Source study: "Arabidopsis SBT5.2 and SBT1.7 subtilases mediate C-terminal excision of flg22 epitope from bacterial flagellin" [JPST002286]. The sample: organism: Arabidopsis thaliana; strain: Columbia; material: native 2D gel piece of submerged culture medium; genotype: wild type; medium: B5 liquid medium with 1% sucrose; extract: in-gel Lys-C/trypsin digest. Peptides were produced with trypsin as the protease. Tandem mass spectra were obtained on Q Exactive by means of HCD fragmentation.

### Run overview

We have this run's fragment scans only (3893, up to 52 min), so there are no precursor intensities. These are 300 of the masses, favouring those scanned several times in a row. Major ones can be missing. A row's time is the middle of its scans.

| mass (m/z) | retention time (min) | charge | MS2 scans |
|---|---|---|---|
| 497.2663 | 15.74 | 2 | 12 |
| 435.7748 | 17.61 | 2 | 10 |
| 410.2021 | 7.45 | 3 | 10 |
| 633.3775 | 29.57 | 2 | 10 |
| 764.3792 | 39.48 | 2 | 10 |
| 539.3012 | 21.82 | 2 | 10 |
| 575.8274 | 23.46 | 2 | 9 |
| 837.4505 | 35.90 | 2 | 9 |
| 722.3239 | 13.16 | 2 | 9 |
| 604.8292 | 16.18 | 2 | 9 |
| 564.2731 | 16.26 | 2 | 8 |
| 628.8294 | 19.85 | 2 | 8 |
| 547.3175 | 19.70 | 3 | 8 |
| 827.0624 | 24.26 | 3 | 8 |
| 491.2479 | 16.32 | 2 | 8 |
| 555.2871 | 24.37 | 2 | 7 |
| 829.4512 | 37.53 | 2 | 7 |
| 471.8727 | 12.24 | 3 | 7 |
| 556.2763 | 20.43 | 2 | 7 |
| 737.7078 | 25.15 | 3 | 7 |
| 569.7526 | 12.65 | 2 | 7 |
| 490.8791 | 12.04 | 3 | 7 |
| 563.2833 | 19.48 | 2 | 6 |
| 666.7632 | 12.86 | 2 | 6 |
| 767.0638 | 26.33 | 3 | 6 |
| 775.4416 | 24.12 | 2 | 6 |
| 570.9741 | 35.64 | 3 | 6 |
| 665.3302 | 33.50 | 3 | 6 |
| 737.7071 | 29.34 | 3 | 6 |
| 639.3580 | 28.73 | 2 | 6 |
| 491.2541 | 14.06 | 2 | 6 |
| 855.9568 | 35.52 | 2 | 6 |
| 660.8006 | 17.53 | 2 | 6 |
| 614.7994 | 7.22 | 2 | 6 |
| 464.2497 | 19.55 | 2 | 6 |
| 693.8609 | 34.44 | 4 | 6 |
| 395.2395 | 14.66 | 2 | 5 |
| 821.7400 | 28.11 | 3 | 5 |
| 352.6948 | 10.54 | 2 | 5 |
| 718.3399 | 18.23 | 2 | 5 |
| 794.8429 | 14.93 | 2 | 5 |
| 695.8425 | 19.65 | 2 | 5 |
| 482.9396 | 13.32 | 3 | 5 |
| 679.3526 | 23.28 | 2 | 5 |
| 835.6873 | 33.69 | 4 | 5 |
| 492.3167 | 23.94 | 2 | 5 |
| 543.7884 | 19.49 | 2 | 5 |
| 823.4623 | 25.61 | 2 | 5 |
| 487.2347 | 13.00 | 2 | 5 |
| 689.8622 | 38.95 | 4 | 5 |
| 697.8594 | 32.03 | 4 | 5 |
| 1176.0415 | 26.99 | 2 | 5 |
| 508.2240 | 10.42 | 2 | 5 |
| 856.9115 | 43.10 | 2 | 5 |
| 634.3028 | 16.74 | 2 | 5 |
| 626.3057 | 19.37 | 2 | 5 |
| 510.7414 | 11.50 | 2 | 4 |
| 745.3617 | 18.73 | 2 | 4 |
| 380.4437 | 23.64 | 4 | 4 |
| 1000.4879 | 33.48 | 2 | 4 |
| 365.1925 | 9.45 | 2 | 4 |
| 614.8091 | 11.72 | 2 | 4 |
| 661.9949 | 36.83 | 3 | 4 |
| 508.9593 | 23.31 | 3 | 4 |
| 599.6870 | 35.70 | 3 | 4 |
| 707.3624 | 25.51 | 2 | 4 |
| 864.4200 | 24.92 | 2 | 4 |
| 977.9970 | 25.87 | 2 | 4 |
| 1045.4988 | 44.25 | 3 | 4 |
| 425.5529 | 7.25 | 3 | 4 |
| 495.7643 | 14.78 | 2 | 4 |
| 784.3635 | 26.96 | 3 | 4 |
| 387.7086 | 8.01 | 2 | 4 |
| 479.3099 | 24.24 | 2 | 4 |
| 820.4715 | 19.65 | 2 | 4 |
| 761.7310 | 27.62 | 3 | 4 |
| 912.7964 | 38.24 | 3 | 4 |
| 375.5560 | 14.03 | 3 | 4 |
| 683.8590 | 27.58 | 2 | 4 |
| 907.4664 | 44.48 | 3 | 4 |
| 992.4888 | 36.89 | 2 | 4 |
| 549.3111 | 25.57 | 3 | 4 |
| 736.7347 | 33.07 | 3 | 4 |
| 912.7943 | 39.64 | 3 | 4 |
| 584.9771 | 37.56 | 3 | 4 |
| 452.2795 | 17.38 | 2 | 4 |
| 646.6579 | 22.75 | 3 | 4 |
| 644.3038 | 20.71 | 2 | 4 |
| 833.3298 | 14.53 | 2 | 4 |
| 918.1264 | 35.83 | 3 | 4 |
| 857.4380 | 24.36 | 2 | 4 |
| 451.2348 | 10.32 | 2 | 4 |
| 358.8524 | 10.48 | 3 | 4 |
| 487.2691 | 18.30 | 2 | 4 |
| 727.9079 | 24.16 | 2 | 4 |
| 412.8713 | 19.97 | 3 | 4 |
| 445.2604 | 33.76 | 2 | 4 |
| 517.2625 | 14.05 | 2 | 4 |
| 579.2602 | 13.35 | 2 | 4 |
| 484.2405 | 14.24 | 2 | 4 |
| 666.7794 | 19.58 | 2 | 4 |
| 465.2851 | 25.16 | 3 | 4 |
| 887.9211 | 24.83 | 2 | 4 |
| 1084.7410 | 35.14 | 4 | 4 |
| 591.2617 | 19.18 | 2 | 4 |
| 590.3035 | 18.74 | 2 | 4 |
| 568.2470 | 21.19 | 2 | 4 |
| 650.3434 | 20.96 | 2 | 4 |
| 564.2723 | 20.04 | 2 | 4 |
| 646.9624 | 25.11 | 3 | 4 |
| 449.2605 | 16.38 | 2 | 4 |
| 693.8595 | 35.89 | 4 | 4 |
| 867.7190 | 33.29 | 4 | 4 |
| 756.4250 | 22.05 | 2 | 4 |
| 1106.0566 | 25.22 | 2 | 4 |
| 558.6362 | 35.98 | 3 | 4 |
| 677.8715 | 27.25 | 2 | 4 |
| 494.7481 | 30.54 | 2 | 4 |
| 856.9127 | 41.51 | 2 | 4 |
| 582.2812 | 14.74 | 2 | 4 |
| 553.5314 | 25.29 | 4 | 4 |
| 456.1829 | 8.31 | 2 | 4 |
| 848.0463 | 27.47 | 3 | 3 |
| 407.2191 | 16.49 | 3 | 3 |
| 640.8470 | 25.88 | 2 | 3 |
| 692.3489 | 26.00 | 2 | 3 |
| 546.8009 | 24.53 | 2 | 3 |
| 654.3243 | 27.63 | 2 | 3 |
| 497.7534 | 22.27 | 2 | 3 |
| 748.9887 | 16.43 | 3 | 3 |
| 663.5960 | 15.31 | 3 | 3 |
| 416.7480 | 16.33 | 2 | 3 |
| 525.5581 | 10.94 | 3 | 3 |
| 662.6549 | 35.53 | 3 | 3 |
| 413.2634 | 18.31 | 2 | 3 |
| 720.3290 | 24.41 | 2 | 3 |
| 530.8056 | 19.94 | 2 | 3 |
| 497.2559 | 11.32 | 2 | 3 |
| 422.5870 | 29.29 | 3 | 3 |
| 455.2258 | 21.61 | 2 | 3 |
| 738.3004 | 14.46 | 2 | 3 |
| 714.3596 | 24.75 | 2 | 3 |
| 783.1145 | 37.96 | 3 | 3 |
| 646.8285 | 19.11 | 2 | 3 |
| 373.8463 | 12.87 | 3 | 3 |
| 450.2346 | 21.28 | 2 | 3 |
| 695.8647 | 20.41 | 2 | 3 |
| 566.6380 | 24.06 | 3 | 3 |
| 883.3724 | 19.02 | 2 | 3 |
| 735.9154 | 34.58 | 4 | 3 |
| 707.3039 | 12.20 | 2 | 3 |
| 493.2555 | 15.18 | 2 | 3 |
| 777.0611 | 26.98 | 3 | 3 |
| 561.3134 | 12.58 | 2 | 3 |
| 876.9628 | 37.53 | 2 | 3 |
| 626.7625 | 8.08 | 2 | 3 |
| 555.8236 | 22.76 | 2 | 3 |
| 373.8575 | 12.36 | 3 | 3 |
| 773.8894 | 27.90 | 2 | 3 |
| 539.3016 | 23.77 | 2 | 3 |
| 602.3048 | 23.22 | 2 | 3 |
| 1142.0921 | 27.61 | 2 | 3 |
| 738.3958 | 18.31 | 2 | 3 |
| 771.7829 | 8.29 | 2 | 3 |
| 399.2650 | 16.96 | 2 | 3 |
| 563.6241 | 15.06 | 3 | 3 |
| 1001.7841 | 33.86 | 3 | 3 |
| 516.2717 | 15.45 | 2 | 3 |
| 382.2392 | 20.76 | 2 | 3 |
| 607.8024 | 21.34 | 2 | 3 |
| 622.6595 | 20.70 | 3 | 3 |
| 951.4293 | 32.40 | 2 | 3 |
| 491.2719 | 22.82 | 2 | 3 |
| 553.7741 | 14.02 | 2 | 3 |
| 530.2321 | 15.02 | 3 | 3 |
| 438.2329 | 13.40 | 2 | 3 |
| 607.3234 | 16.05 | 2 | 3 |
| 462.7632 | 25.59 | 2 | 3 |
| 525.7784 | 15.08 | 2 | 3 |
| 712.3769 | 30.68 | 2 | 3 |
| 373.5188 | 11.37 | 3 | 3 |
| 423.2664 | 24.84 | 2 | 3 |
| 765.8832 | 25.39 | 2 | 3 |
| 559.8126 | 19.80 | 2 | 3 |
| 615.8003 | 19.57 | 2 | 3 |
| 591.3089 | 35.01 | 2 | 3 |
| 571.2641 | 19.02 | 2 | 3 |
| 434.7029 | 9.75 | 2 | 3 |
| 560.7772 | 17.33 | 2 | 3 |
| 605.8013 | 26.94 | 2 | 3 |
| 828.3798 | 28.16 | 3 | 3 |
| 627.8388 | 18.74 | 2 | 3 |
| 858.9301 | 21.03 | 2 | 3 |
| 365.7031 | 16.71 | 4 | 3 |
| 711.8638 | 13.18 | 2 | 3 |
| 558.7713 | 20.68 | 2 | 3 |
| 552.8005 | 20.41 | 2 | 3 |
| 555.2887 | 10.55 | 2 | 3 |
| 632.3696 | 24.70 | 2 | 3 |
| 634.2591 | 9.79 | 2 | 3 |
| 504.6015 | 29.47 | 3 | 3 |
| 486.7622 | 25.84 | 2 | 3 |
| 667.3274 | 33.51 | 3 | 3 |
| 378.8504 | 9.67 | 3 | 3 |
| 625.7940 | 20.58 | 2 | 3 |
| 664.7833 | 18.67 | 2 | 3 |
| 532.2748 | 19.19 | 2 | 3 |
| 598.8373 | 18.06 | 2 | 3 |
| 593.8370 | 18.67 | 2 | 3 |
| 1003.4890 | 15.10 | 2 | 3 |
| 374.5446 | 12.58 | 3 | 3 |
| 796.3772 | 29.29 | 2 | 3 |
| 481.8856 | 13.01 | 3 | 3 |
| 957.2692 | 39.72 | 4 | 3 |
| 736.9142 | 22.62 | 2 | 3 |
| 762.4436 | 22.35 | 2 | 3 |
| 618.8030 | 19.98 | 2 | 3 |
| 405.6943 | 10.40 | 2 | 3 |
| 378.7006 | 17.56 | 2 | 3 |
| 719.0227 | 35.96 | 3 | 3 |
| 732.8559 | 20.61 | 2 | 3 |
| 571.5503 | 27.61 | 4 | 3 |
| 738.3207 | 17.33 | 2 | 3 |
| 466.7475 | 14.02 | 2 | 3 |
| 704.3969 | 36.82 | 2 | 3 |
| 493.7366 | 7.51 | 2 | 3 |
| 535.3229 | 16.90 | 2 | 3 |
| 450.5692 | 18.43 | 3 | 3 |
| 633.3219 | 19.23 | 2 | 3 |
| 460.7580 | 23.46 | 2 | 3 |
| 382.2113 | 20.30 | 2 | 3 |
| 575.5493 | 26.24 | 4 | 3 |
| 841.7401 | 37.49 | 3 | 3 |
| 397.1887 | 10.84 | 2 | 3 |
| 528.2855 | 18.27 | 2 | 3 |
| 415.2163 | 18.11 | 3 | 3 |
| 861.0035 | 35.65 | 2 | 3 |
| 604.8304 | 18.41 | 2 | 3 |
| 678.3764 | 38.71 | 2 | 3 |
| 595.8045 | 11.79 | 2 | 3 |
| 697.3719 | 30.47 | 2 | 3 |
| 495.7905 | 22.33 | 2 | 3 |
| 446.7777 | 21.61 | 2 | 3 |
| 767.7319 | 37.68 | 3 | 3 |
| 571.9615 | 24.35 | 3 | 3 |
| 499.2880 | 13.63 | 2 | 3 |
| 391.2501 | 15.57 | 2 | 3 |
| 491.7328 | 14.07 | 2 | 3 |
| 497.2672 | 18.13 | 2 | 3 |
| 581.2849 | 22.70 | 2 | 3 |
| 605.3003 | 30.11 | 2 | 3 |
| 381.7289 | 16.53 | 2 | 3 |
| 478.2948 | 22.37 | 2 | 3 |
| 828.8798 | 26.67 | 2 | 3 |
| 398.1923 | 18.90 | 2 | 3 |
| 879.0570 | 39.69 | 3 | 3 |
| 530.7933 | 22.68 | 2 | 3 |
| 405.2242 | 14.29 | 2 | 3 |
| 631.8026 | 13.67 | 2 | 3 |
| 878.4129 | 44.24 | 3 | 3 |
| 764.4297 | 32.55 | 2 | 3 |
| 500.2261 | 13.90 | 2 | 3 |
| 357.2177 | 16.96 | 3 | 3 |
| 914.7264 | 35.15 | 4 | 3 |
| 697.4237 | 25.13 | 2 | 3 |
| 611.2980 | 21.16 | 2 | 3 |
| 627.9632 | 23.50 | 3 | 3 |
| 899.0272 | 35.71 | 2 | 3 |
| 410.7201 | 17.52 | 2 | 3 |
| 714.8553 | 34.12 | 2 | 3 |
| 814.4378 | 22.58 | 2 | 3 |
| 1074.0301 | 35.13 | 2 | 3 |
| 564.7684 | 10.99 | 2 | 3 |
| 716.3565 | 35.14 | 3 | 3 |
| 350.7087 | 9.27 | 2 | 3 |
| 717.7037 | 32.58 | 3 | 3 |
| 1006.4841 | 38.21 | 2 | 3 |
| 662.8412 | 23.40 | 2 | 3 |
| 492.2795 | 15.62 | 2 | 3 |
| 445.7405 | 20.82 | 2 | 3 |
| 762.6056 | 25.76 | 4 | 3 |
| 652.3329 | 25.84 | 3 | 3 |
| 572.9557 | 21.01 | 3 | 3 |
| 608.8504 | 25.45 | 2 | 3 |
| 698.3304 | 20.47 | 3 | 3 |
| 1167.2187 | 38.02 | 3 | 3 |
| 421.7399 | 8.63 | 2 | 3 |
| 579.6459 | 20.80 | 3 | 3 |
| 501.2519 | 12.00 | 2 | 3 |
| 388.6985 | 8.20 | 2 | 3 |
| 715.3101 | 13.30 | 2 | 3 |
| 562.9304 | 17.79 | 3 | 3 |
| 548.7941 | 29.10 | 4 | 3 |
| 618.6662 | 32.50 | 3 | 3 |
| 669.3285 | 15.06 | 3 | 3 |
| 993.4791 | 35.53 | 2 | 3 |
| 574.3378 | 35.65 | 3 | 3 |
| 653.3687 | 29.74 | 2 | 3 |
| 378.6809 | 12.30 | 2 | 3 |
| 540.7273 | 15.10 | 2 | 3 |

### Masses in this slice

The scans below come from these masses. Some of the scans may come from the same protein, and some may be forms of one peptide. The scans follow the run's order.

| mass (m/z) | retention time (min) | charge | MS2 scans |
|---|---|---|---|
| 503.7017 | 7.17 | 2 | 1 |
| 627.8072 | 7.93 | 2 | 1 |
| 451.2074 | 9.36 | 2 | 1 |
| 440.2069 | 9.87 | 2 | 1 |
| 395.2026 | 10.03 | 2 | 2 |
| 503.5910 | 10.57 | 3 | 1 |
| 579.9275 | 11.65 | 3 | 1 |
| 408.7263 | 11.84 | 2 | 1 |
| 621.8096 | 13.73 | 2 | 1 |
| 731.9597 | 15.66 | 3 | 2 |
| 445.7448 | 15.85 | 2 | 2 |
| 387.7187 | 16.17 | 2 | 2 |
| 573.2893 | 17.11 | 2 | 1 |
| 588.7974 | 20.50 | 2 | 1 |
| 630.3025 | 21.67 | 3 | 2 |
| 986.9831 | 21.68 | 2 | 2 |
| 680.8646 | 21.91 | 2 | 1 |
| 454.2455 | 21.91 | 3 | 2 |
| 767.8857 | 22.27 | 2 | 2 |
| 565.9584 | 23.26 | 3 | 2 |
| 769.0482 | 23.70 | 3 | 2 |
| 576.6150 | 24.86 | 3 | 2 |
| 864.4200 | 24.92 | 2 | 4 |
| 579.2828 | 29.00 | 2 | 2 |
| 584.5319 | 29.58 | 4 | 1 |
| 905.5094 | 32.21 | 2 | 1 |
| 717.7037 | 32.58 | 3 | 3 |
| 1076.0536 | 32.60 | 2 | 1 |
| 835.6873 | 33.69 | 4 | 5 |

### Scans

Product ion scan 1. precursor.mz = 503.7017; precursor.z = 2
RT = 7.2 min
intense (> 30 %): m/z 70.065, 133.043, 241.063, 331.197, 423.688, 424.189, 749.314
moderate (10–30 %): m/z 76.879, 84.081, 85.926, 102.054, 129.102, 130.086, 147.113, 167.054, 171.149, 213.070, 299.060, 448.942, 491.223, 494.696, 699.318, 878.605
Sequence: C(cam)PEEC(cam)PSK (confidence 0.99)
Interpreted peaks: imm(P) (70.065); imm(K-NH3) (84.081); imm(E) (102.054); y1-H2O (129.102); y1-NH3 (130.086); a1 (133.043); y1 (147.113); y3 (331.197); y7++ (423.688); y4 (491.223); prec-H2O++ (494.696); y6 (749.314)

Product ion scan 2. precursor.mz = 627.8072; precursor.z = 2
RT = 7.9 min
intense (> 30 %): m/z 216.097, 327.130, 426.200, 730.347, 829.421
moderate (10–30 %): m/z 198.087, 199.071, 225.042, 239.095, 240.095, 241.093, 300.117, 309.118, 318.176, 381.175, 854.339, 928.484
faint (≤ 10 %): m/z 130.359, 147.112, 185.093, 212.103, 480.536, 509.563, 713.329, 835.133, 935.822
Sequence: unidentified

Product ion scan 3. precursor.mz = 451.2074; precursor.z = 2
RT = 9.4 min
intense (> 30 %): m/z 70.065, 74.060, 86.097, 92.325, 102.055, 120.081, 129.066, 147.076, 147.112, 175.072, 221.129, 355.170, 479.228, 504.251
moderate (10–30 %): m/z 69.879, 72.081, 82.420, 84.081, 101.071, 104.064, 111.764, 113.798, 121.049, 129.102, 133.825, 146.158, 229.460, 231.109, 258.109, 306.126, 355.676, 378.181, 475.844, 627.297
Sequence: SSTFTC(cam)AK (confidence 0.95)
Interpreted peaks: imm(T) (74.060); imm(K-NH3) (84.081); imm(F) (120.081); y1-H2O (129.102); a2 (147.076); y1 (147.112); b2 (175.072); y4-H2O++ (231.109); b3-H2O (258.109); y6-H2O++ (355.170); y3 (378.181); y4 (479.228)

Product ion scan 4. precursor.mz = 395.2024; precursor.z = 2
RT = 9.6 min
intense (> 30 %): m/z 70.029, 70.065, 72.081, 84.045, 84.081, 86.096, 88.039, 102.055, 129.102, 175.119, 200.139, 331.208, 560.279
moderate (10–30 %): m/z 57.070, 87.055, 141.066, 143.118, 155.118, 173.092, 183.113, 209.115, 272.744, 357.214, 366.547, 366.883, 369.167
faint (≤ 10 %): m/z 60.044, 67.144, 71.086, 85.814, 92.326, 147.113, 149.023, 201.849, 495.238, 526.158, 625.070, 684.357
Sequence: TAGDRNR (confidence 0.30)
Interpreted peaks: imm(N) (87.055); imm(D) (88.039); b2 (173.092); y1 (175.119); y4 (560.279)

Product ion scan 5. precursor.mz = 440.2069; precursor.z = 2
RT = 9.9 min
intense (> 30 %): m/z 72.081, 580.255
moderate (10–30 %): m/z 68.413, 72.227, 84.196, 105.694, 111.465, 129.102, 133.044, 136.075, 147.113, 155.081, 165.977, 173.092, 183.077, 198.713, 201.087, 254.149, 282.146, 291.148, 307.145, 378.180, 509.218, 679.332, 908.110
Sequence: EAVAMAC(cam)K (confidence 0.99)
Interpreted peaks: imm(V) (72.081); y1-H2O (129.102); imm(C(cam)) (133.044); y1 (147.113); a2 (173.092); b2-H2O (183.077); b2 (201.087); b3-H2O (282.146); y2 (307.145); y3 (378.180); y4 (509.218); y5 (580.255); y6 (679.332)

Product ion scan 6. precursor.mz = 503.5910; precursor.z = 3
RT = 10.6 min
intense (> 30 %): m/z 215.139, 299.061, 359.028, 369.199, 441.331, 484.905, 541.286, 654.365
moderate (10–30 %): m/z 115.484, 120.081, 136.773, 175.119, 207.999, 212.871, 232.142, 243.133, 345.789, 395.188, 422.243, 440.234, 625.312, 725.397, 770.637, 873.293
Sequence: LEQGGANNAITAHGR (confidence 0.99)
Interpreted peaks: y1 (175.119); a2 (215.139); y2 (232.142); b2 (243.133); y3 (369.199); y4 (440.234); y5 (541.286); y13-NH3++ (625.312); y6 (654.365); y7 (725.397)

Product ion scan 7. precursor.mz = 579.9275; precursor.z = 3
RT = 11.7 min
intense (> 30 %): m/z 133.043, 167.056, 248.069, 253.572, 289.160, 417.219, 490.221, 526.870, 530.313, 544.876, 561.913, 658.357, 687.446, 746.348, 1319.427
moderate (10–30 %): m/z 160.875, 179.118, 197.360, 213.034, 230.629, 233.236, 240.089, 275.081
Sequence: SC(cam)C(cam)NSKDDLQLQNR (confidence 0.90)
Interpreted peaks: imm(C(cam)) (133.043); b2 (248.069); y2 (289.160); y3 (417.219); y5 (658.357)

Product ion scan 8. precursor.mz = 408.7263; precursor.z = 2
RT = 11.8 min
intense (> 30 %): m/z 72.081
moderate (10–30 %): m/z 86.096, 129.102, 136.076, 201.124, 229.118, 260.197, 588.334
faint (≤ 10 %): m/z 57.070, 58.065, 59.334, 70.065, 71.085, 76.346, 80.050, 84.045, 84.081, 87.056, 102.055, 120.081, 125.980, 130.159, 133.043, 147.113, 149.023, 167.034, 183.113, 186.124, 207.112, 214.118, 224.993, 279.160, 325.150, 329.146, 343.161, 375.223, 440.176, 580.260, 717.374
Sequence: VENVDLK (confidence 0.99)
Interpreted peaks: imm(V) (72.081); imm(E-H2O) (84.045); imm(K-NH3) (84.081); imm(L/I) (86.096); imm(N) (87.056); imm(E) (102.055); y1-H2O (129.102); y1 (147.113); int NV-CO (186.124); a2 (201.124); int NV (214.118); b2 (229.118); y2 (260.197); b3-H2O (325.150); int NVD (329.146); b3 (343.161); y3 (375.223); y5 (588.334); y6 (717.374)

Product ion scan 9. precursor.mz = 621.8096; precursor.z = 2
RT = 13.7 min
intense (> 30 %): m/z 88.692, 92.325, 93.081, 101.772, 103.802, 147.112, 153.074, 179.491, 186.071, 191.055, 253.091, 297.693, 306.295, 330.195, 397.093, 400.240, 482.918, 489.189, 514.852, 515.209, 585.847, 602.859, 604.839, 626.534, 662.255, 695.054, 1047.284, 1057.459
Sequence: unidentified

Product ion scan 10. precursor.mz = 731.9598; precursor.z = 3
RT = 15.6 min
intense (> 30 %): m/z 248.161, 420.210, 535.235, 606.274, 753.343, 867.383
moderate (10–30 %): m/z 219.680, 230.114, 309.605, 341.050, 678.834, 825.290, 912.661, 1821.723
Sequence: AGYDNC(cam)DSSGATQNFADGDTK (confidence 0.90)
Interpreted peaks: int TQ (230.114); y2 (248.161); y4 (420.210); y5 (535.235); y6 (606.274); y7 (753.343); y8 (867.383)

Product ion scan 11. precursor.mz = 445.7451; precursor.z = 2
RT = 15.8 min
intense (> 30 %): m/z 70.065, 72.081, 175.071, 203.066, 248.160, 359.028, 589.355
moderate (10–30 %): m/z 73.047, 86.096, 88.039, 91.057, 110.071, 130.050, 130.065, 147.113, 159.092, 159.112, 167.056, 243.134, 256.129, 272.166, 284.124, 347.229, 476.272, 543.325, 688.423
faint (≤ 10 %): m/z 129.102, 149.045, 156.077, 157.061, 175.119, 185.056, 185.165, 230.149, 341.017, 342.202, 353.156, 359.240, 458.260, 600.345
Sequence: DSVLEVTK (confidence 0.99)
Interpreted peaks: imm(V) (72.081); imm(L/I) (86.096); a1 (88.039); y1-H2O (129.102); y1 (147.113); a2 (175.071); b2-H2O (185.056); b2 (203.066); y2-H2O (230.149); int LE (243.134); y2 (248.160); b3-H2O (284.124); int VLE (342.202); y3 (347.229); y4-H2O (458.260); y4 (476.272); y5 (589.355); y6 (688.423)
Further peaks fit a co-eluting peptide: SQHPTWGPSAIR/3 at m/z 446.23, with y1 (175.119); b3 (353.156); y3 (359.240); y5 (543.325); y6 (600.345)

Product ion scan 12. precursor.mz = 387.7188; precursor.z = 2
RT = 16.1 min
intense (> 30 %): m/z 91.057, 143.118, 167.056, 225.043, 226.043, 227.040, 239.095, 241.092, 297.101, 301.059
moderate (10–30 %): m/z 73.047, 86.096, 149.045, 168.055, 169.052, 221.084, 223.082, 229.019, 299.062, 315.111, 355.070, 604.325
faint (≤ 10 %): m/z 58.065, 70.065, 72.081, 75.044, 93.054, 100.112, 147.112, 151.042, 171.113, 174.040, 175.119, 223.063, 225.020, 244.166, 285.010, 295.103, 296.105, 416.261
Sequence: GLGMQIR (confidence 0.85)
Interpreted peaks: imm(L/I) (86.096); a2 (143.118); b2 (171.113); y1 (175.119); y3 (416.261); y5 (604.325)

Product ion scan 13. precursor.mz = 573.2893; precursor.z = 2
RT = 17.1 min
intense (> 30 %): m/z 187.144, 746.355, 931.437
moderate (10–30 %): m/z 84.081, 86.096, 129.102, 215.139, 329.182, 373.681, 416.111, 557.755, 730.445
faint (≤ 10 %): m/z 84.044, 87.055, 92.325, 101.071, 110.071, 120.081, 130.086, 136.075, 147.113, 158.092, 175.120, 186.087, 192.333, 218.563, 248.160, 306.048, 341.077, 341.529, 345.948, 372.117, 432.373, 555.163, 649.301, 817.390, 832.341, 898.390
Sequence: TINAPSSWGGR (confidence 0.99)
Interpreted peaks: imm(L/I) (86.096); imm(N) (87.055); y1-NH3 (158.092); y1 (175.120); int NA (186.087); a2 (187.144); b2 (215.139); b3 (329.182); y7++ (373.681); y6 (649.301); y7 (746.355); y8 (817.390); y9 (931.437)

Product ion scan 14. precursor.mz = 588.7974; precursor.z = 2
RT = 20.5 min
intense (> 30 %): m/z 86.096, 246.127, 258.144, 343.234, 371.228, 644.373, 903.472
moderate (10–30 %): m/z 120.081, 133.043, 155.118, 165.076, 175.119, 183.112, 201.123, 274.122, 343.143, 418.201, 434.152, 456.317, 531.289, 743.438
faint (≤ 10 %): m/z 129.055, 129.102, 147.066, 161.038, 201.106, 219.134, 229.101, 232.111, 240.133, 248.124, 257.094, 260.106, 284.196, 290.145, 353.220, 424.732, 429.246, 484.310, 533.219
Sequence: C(cam)LC(cam)VIIQDR (confidence 0.99)
Interpreted peaks: imm(L/I) (86.096); a1 (133.043); y1 (175.119); int C(cam)V-CO (232.111); a2 (246.127); int C(cam)V (260.106); b2 (274.122); y2 (290.145); y3 (418.201); b3 (434.152); y4 (531.289); b4 (533.219); y5 (644.373); y6 (743.438); y7 (903.472)

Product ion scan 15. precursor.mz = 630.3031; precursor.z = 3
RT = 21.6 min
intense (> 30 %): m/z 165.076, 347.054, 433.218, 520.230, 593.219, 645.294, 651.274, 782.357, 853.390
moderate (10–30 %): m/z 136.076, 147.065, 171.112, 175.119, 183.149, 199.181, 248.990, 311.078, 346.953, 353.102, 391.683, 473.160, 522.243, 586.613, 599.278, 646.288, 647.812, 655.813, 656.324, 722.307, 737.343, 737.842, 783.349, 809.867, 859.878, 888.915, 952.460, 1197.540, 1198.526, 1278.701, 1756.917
Sequence: IGTGSYLNMVAHPDGSNR (confidence 0.99)
Interpreted peaks: imm(Y) (136.076); b2 (171.112); y1 (175.119); y7++ (391.683); y4 (433.218); y11++ (599.278); y6 (645.294); y12++ (655.813); y13++ (737.343); y13++ M+1 (737.842); y7 (782.357); y8 (853.390); y9 (952.460); y11 (1197.540)

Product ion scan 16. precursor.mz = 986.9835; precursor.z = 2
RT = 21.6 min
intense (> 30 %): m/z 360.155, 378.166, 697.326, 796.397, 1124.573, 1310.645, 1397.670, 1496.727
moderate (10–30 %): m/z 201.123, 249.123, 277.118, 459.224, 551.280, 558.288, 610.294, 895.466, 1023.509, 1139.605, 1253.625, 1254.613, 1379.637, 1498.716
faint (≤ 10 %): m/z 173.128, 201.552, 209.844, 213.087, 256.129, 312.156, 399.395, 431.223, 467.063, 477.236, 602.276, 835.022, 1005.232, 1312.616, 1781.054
Sequence: FETVVSGETQVVSGTNYR (confidence 0.99)
Interpreted peaks: int TV-CO (173.128); int TV (201.123); a2 (249.123); b2 (277.118); b3-H2O (360.155); b3 (378.166); b4-H2O (459.224); b4 (477.236); b5-H2O (558.288); y5 (610.294); y6 (697.326); y7 (796.397); y8 (895.466); y9 (1023.509); y10 (1124.573); y11 (1253.625); y12 (1310.645); y13-H2O (1379.637); y13 (1397.670); y14 (1496.727)

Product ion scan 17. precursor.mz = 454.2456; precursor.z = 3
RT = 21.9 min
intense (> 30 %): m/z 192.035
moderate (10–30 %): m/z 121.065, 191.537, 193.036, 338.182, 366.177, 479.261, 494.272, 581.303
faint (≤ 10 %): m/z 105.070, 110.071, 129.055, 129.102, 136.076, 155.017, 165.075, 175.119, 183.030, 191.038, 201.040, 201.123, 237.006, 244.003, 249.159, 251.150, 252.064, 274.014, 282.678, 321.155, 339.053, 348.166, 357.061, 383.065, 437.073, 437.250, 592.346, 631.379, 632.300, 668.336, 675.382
Sequence: DIHLLTSSGVYR (confidence 0.99)
Interpreted peaks: imm(H) (110.071); imm(Y) (136.076); y1 (175.119); a2 (201.123); y2-NH3 (321.155); y2 (338.182); b3-H2O (348.166); b3 (366.177); y3 (437.250); b4 (479.261); y4 (494.272); y5 (581.303); b5 (592.346); y6 (668.336); b6-H2O (675.382)

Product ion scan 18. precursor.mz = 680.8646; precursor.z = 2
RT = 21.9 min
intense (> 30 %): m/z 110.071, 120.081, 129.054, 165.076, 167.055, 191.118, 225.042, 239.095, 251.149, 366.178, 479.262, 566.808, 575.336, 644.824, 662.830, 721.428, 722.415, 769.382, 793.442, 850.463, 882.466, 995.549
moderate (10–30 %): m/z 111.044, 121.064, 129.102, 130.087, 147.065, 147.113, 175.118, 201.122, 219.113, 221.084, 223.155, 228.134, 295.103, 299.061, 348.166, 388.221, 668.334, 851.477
Same neutral mass as scan 17, in a different charge state and at about the same time. Recurring here: scan 17's b3, b4, y1 and y6.
Sequence: DIHLLTSSGVYR (confidence 0.99)
Interpreted peaks: imm(H) (110.071); y1 (175.118); a2 (201.122); b3-H2O (348.166); b3 (366.178); b4 (479.262); y10++ (566.808); y6 (668.334); y7 (769.382); y8 (882.466); y9 (995.549)

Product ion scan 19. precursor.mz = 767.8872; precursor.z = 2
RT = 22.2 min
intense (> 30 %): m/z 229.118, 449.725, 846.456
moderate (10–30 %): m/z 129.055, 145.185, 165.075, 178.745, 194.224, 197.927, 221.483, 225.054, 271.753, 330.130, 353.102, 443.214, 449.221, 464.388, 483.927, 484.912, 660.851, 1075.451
Sequence: LDVDVM(ox)PSVSEISK (confidence 0.60)
Interpreted peaks: b2 (229.118); int DVD (330.130); b4 (443.214); y8 (846.456)

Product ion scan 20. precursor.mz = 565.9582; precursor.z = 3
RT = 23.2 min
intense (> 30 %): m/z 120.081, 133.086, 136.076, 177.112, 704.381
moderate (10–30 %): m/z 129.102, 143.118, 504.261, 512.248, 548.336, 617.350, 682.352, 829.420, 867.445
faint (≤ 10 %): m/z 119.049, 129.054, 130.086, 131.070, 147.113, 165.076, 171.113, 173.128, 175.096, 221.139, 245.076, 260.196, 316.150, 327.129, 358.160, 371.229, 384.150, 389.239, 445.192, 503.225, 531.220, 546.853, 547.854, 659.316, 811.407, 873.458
Sequence: GIKPNDGFYSLDEIK (confidence 0.99)
Interpreted peaks: imm(F) (120.081); y1-H2O (129.102); y1-NH3 (130.086); imm(Y) (136.076); a2 (143.118); y1 (147.113); b2 (171.113); int DE (245.076); y2 (260.196); int SLD (316.150); int PND (327.129); int LDE (358.160); y3-H2O (371.229); int PNDG (384.150); y3 (389.239); int SLDE (445.192); y4 (504.261); int PNDGF (531.220); y5 (617.350); b7 (682.352); y6 (704.381); b8-H2O (811.407); b8 (829.420); y7 (867.445)

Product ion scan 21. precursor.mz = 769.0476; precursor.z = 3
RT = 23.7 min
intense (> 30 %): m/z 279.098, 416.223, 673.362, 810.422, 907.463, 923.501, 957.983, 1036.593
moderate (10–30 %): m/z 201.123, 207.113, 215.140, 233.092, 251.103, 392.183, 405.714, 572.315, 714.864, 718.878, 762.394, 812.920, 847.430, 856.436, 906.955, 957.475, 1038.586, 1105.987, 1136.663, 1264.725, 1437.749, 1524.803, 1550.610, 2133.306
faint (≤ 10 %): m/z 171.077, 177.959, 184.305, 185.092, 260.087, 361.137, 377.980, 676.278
Sequence: YDLTTSTSGDEVILHTGVGPSR (confidence 0.99)
Interpreted peaks: int PS (185.092); int LT (215.140); a2 (251.103); int SGD (260.087); b2 (279.098); int TSGD (361.137); b3 (392.183); y8++ (405.714); y4 (416.223); y6 (572.315); y7 (673.362); y14++ (718.878); y15++ (762.394); y8 (810.422); y16++ (812.920); y17-H2O++ (847.430); y17++ (856.436); y18++ (906.955); y18++ M+1 (907.463); y9 (923.501); y19++ (957.475); y19++ M+1 (957.983); y10 (1036.593)

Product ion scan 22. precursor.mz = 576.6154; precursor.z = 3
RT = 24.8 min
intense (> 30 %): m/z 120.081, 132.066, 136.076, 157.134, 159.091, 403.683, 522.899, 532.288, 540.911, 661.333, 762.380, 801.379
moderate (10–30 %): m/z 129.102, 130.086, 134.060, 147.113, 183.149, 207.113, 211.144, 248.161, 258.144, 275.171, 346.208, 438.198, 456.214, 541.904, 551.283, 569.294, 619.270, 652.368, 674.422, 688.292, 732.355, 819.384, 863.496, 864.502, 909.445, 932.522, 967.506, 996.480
Sequence: IPPSSSYSFTEWAQK (confidence 0.99)
Interpreted peaks: imm(F) (120.081); y1-H2O (129.102); y1-NH3 (130.086); imm(Y) (136.076); y1 (147.113); imm(W) (159.091); a2 (183.149); b2 (211.144); y2-NH3 (258.144); y2 (275.171); y3 (346.208); y4 (532.288); b6-H2O (551.283); b6 (569.294); int PPSSSY (619.270); y5 (661.333); b7 (732.355); y6 (762.380); b8-H2O (801.379); b8 (819.384); y7 (909.445); y8 (996.480)

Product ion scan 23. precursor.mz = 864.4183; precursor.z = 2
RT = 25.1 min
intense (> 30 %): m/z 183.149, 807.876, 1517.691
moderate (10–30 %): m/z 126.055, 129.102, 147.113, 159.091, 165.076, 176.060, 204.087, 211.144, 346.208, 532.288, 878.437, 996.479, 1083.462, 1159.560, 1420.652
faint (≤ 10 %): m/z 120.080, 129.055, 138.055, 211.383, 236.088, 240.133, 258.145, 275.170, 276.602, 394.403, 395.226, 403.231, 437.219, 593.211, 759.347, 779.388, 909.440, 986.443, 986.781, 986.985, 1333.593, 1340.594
Same neutral mass as scan 22, at another charge and at about the same time. Recurring here: that scan's b2, y1, y2, y3, y4, y7 and y8.
Sequence: IPPSSSYSFTEWAQK (confidence 0.99)
Interpreted peaks: imm(F) (120.080); y1-H2O (129.102); y1 (147.113); imm(W) (159.091); a2 (183.149); b2 (211.144); y2-NH3 (258.145); y2 (275.170); y3 (346.208); b4 (395.226); y4 (532.288); y13++ (759.347); y14++ (807.876); y7 (909.440); y8 (996.479); y11 (1333.593); y12 (1420.652); y13 (1517.691)

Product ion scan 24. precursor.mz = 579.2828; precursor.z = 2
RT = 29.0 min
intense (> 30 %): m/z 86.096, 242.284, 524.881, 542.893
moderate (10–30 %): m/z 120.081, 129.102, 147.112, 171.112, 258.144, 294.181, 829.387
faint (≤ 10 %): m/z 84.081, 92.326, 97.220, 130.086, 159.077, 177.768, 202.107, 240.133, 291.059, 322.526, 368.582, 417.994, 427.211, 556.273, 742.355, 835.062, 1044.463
Sequence: LGSASWFDFK (confidence 0.99)
Interpreted peaks: imm(K-NH3) (84.081); imm(L/I) (86.096); imm(F) (120.081); y1-H2O (129.102); y1-NH3 (130.086); y1 (147.112); int SA (159.077); b2 (171.112); b3-H2O (240.133); b3 (258.144); y2 (294.181); y4 (556.273); y5 (742.355); y6 (829.387)

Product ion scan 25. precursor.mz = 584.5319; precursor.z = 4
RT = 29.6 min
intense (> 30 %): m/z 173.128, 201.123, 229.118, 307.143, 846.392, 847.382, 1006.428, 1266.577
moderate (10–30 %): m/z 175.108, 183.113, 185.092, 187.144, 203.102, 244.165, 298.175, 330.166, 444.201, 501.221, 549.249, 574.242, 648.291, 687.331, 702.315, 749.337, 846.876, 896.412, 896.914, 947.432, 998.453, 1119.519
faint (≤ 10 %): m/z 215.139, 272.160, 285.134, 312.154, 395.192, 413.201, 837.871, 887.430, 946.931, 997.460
Sequence: IDLTTVGTMHFLC(cam)PTFGHC(cam)K (confidence 0.99)
Interpreted peaks: int TT-CO (175.108); int TT-H2O (185.092); int LT-CO (187.144); a2 (201.123); int TT (203.102); int LT (215.139); b2 (229.118); int HF (285.134); y2 (307.143); int DLT-H2O (312.154); int DLT (330.166); y3 (444.201); y4 (501.221); y5 (648.291); y11++ (702.315); y6 (749.337); y14-H2O++ (837.871); y7 (846.392); y14++ (846.876); y15++ (896.412); y15++ M+1 (896.914); y16++ (946.931); y16++ M+1 (947.432); y17++ (997.460); y8 (1006.428); y9 (1119.519); y10 (1266.577)

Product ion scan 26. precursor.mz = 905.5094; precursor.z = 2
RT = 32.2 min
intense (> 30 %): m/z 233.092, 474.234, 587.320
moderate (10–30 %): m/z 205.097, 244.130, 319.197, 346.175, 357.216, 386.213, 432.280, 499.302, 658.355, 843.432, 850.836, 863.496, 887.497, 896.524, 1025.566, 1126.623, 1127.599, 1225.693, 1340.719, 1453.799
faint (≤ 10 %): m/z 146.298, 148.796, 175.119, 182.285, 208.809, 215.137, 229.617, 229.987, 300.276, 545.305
Sequence: SGVILDVTENAVLLGGPR (confidence 0.99)
Interpreted peaks: y1 (175.119); b3 (244.130); b4 (357.216); y4 (386.213); y5 (499.302); y9 (896.524); y10 (1025.566); y11 (1126.623); y12 (1225.693); y13 (1340.719); y14 (1453.799)

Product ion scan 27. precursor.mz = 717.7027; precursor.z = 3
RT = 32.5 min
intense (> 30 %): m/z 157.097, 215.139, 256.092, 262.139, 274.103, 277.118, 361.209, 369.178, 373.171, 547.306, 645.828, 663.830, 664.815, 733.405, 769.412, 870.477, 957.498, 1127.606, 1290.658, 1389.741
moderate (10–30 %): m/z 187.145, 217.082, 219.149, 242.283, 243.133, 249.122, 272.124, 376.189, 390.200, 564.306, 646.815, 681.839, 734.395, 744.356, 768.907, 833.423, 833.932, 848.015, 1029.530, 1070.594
Sequence: VGDTLEFVYGLSHSVSVVDK (confidence 0.99)
Interpreted peaks: b2 (157.097); int TL-CO (187.145); int TL (215.139); int DT (217.082); int LE (243.133); int EF-CO (249.122); int GDT-H2O (256.092); y2 (262.139); b3 (272.124); int GDT (274.103); int EF (277.118); y3 (361.209); b4 (373.171); int EFV (376.189); int LEF (390.200); y5 (547.306); y11++ (564.306); y12++ (645.828); y7 (733.405); b7-H2O (744.356); y14++ (768.907); y14++ M+1 (769.412); y15++ (833.423); y15++ M+1 (833.932); y8 (870.477); y9 (957.498); y10 (1070.594); y11 (1127.606); y12 (1290.658); y13 (1389.741)

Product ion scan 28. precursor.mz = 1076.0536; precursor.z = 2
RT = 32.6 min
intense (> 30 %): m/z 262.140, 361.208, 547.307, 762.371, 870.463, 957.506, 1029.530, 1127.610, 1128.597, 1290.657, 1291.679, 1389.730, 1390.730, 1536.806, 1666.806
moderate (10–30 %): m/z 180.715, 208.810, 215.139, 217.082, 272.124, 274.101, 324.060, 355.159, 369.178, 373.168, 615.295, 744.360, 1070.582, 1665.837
The same neutral mass as scan 27, in a different charge state and at about the same time. Recurring here: scan 27's y3, y5, y8, y9, y10, y11, y12 and y13.
Sequence: VGDTLEFVYGLSHSVSVVDK (confidence 0.99)
Interpreted peaks: int TL (215.139); int DT (217.082); y2 (262.140); b3 (272.124); int GDT (274.101); b4-H2O (355.159); y3 (361.208); b4 (373.168); y5 (547.307); b6 (615.295); b7-H2O (744.360); b7 (762.371); y8 (870.463); y9 (957.506); y10 (1070.582); y11 (1127.610); y12 (1290.657); y13 (1389.730); y13 M+1 (1390.730); y14 (1536.806); y15 (1665.837)

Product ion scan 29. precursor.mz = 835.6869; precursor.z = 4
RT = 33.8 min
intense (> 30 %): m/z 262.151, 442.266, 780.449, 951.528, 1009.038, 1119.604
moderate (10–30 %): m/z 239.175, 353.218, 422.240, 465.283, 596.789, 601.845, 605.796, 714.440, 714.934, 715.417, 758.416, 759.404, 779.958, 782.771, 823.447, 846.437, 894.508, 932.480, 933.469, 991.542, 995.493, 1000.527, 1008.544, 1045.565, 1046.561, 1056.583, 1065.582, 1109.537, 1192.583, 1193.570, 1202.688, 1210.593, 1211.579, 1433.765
Sequence: no peptide assigned

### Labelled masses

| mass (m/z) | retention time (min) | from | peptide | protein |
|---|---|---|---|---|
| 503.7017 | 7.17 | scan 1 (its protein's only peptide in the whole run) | C(cam)PEEC(cam)PSK | MDK4.20 (rests on one peptide) |
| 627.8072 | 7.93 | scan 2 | unlabelled | - |
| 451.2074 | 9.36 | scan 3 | SSTFTC(cam)AK | Pathogenesis-related thaumatin superfamily protein (A0A654EBE0) |
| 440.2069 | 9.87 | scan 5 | EAVAMAC(cam)K | Pathogenesis-related thaumatin superfamily protein (A0A654EBE0) |
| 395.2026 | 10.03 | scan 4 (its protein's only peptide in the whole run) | TAGDRNR (only a guess) | EMB2076, if the peptide is right (rests on one peptide) |
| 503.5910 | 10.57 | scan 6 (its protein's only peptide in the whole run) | LEQGGANNAITAHGR | PME64 (rests on one peptide) |
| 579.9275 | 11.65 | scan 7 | SC(cam)C(cam)NSKDDLQLQNR | HIPL2 |
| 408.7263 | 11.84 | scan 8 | VENVDLK | F15B8.20 |
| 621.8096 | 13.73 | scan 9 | unlabelled | - |
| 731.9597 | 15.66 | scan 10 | AGYDNC(cam)DSSGATQNFADGDTK | UCC3 |
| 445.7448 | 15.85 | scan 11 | DSVLEVTK | ENODL14 |
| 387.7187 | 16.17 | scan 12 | GLGMQIR | F15B8.20 |
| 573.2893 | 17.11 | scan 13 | TINAPSSWGGR | Pathogenesis-related thaumatin superfamily protein (A0A654EBE0) |
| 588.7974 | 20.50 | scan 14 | C(cam)LC(cam)VIIQDR | LTPG14 |
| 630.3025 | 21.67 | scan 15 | IGTGSYLNMVAHPDGSNR | HIPL2 |
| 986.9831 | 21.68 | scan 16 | FETVVSGETQVVSGTNYR | CYS5 |
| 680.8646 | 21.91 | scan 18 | DIHLLTSSGVYR | HIPL2 |
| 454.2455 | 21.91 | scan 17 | DIHLLTSSGVYR | HIPL2 |
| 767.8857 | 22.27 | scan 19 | LDVDVM(ox)PSVSEISK (uncertain) | HIPL2, if the peptide is right |
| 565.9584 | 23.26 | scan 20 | GIKPNDGFYSLDEIK | Ribonuclease T2 family protein (F4HUG9) |
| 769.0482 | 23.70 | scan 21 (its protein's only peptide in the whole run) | YDLTTSTSGDEVILHTGVGPSR | FLA10 (rests on one peptide) |
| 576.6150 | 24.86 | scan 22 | IPPSSSYSFTEWAQK | ENODL14 |
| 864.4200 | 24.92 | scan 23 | IPPSSSYSFTEWAQK | ENODL14 |
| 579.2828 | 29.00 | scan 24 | LGSASWFDFK | F15B8.20 |
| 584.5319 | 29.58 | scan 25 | IDLTTVGTMHFLC(cam)PTFGHC(cam)K | UCC3 |
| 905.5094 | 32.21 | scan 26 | SGVILDVTENAVLLGGPR | F15B8.20 |
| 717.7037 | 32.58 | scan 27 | VGDTLEFVYGLSHSVSVVDK | UCC3 |
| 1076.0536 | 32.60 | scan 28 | VGDTLEFVYGLSHSVSVVDK | UCC3 |
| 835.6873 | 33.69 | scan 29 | unlabelled | - |

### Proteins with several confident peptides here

- Scans 3, 5 and 13: 3 peptides of Pathogenesis-related thaumatin superfamily protein (At1g20030, A0A654EBE0, Arabidopsis thaliana). These scans cover residues 59-69, 173-180 and 228-235 of its 316 residues.
- Scans 7, 15, 17 and 18: 3 peptides of HIPL2 protein (HIPL2, Q94F08, Arabidopsis thaliana). These scans cover residues 51-64, 208-225 and 625-636 of its 696 residues. Scan 19 may belong here too.
- Scans 8, 12, 24 and 26: 4 peptides of Uncharacterized protein F15B8.20 (F15B8.20, Q9SVZ3, Arabidopsis thaliana). These scans cover residues 90-107, 276-285, 300-306 and 430-436 of its 614 residues.
- Scans 10, 25, 27 and 28: 3 peptides of Uclacyanin-3 (UCC3, Q96316, Arabidopsis thaliana). These scans cover residues 49-109 of its 222 residues.
- Scans 11, 22 and 23: 2 peptides of Early nodulin-like protein 14 (ENODL14, Q9SK27, Arabidopsis thaliana). These scans cover residues 42-56 and 74-81 of its 182 residues.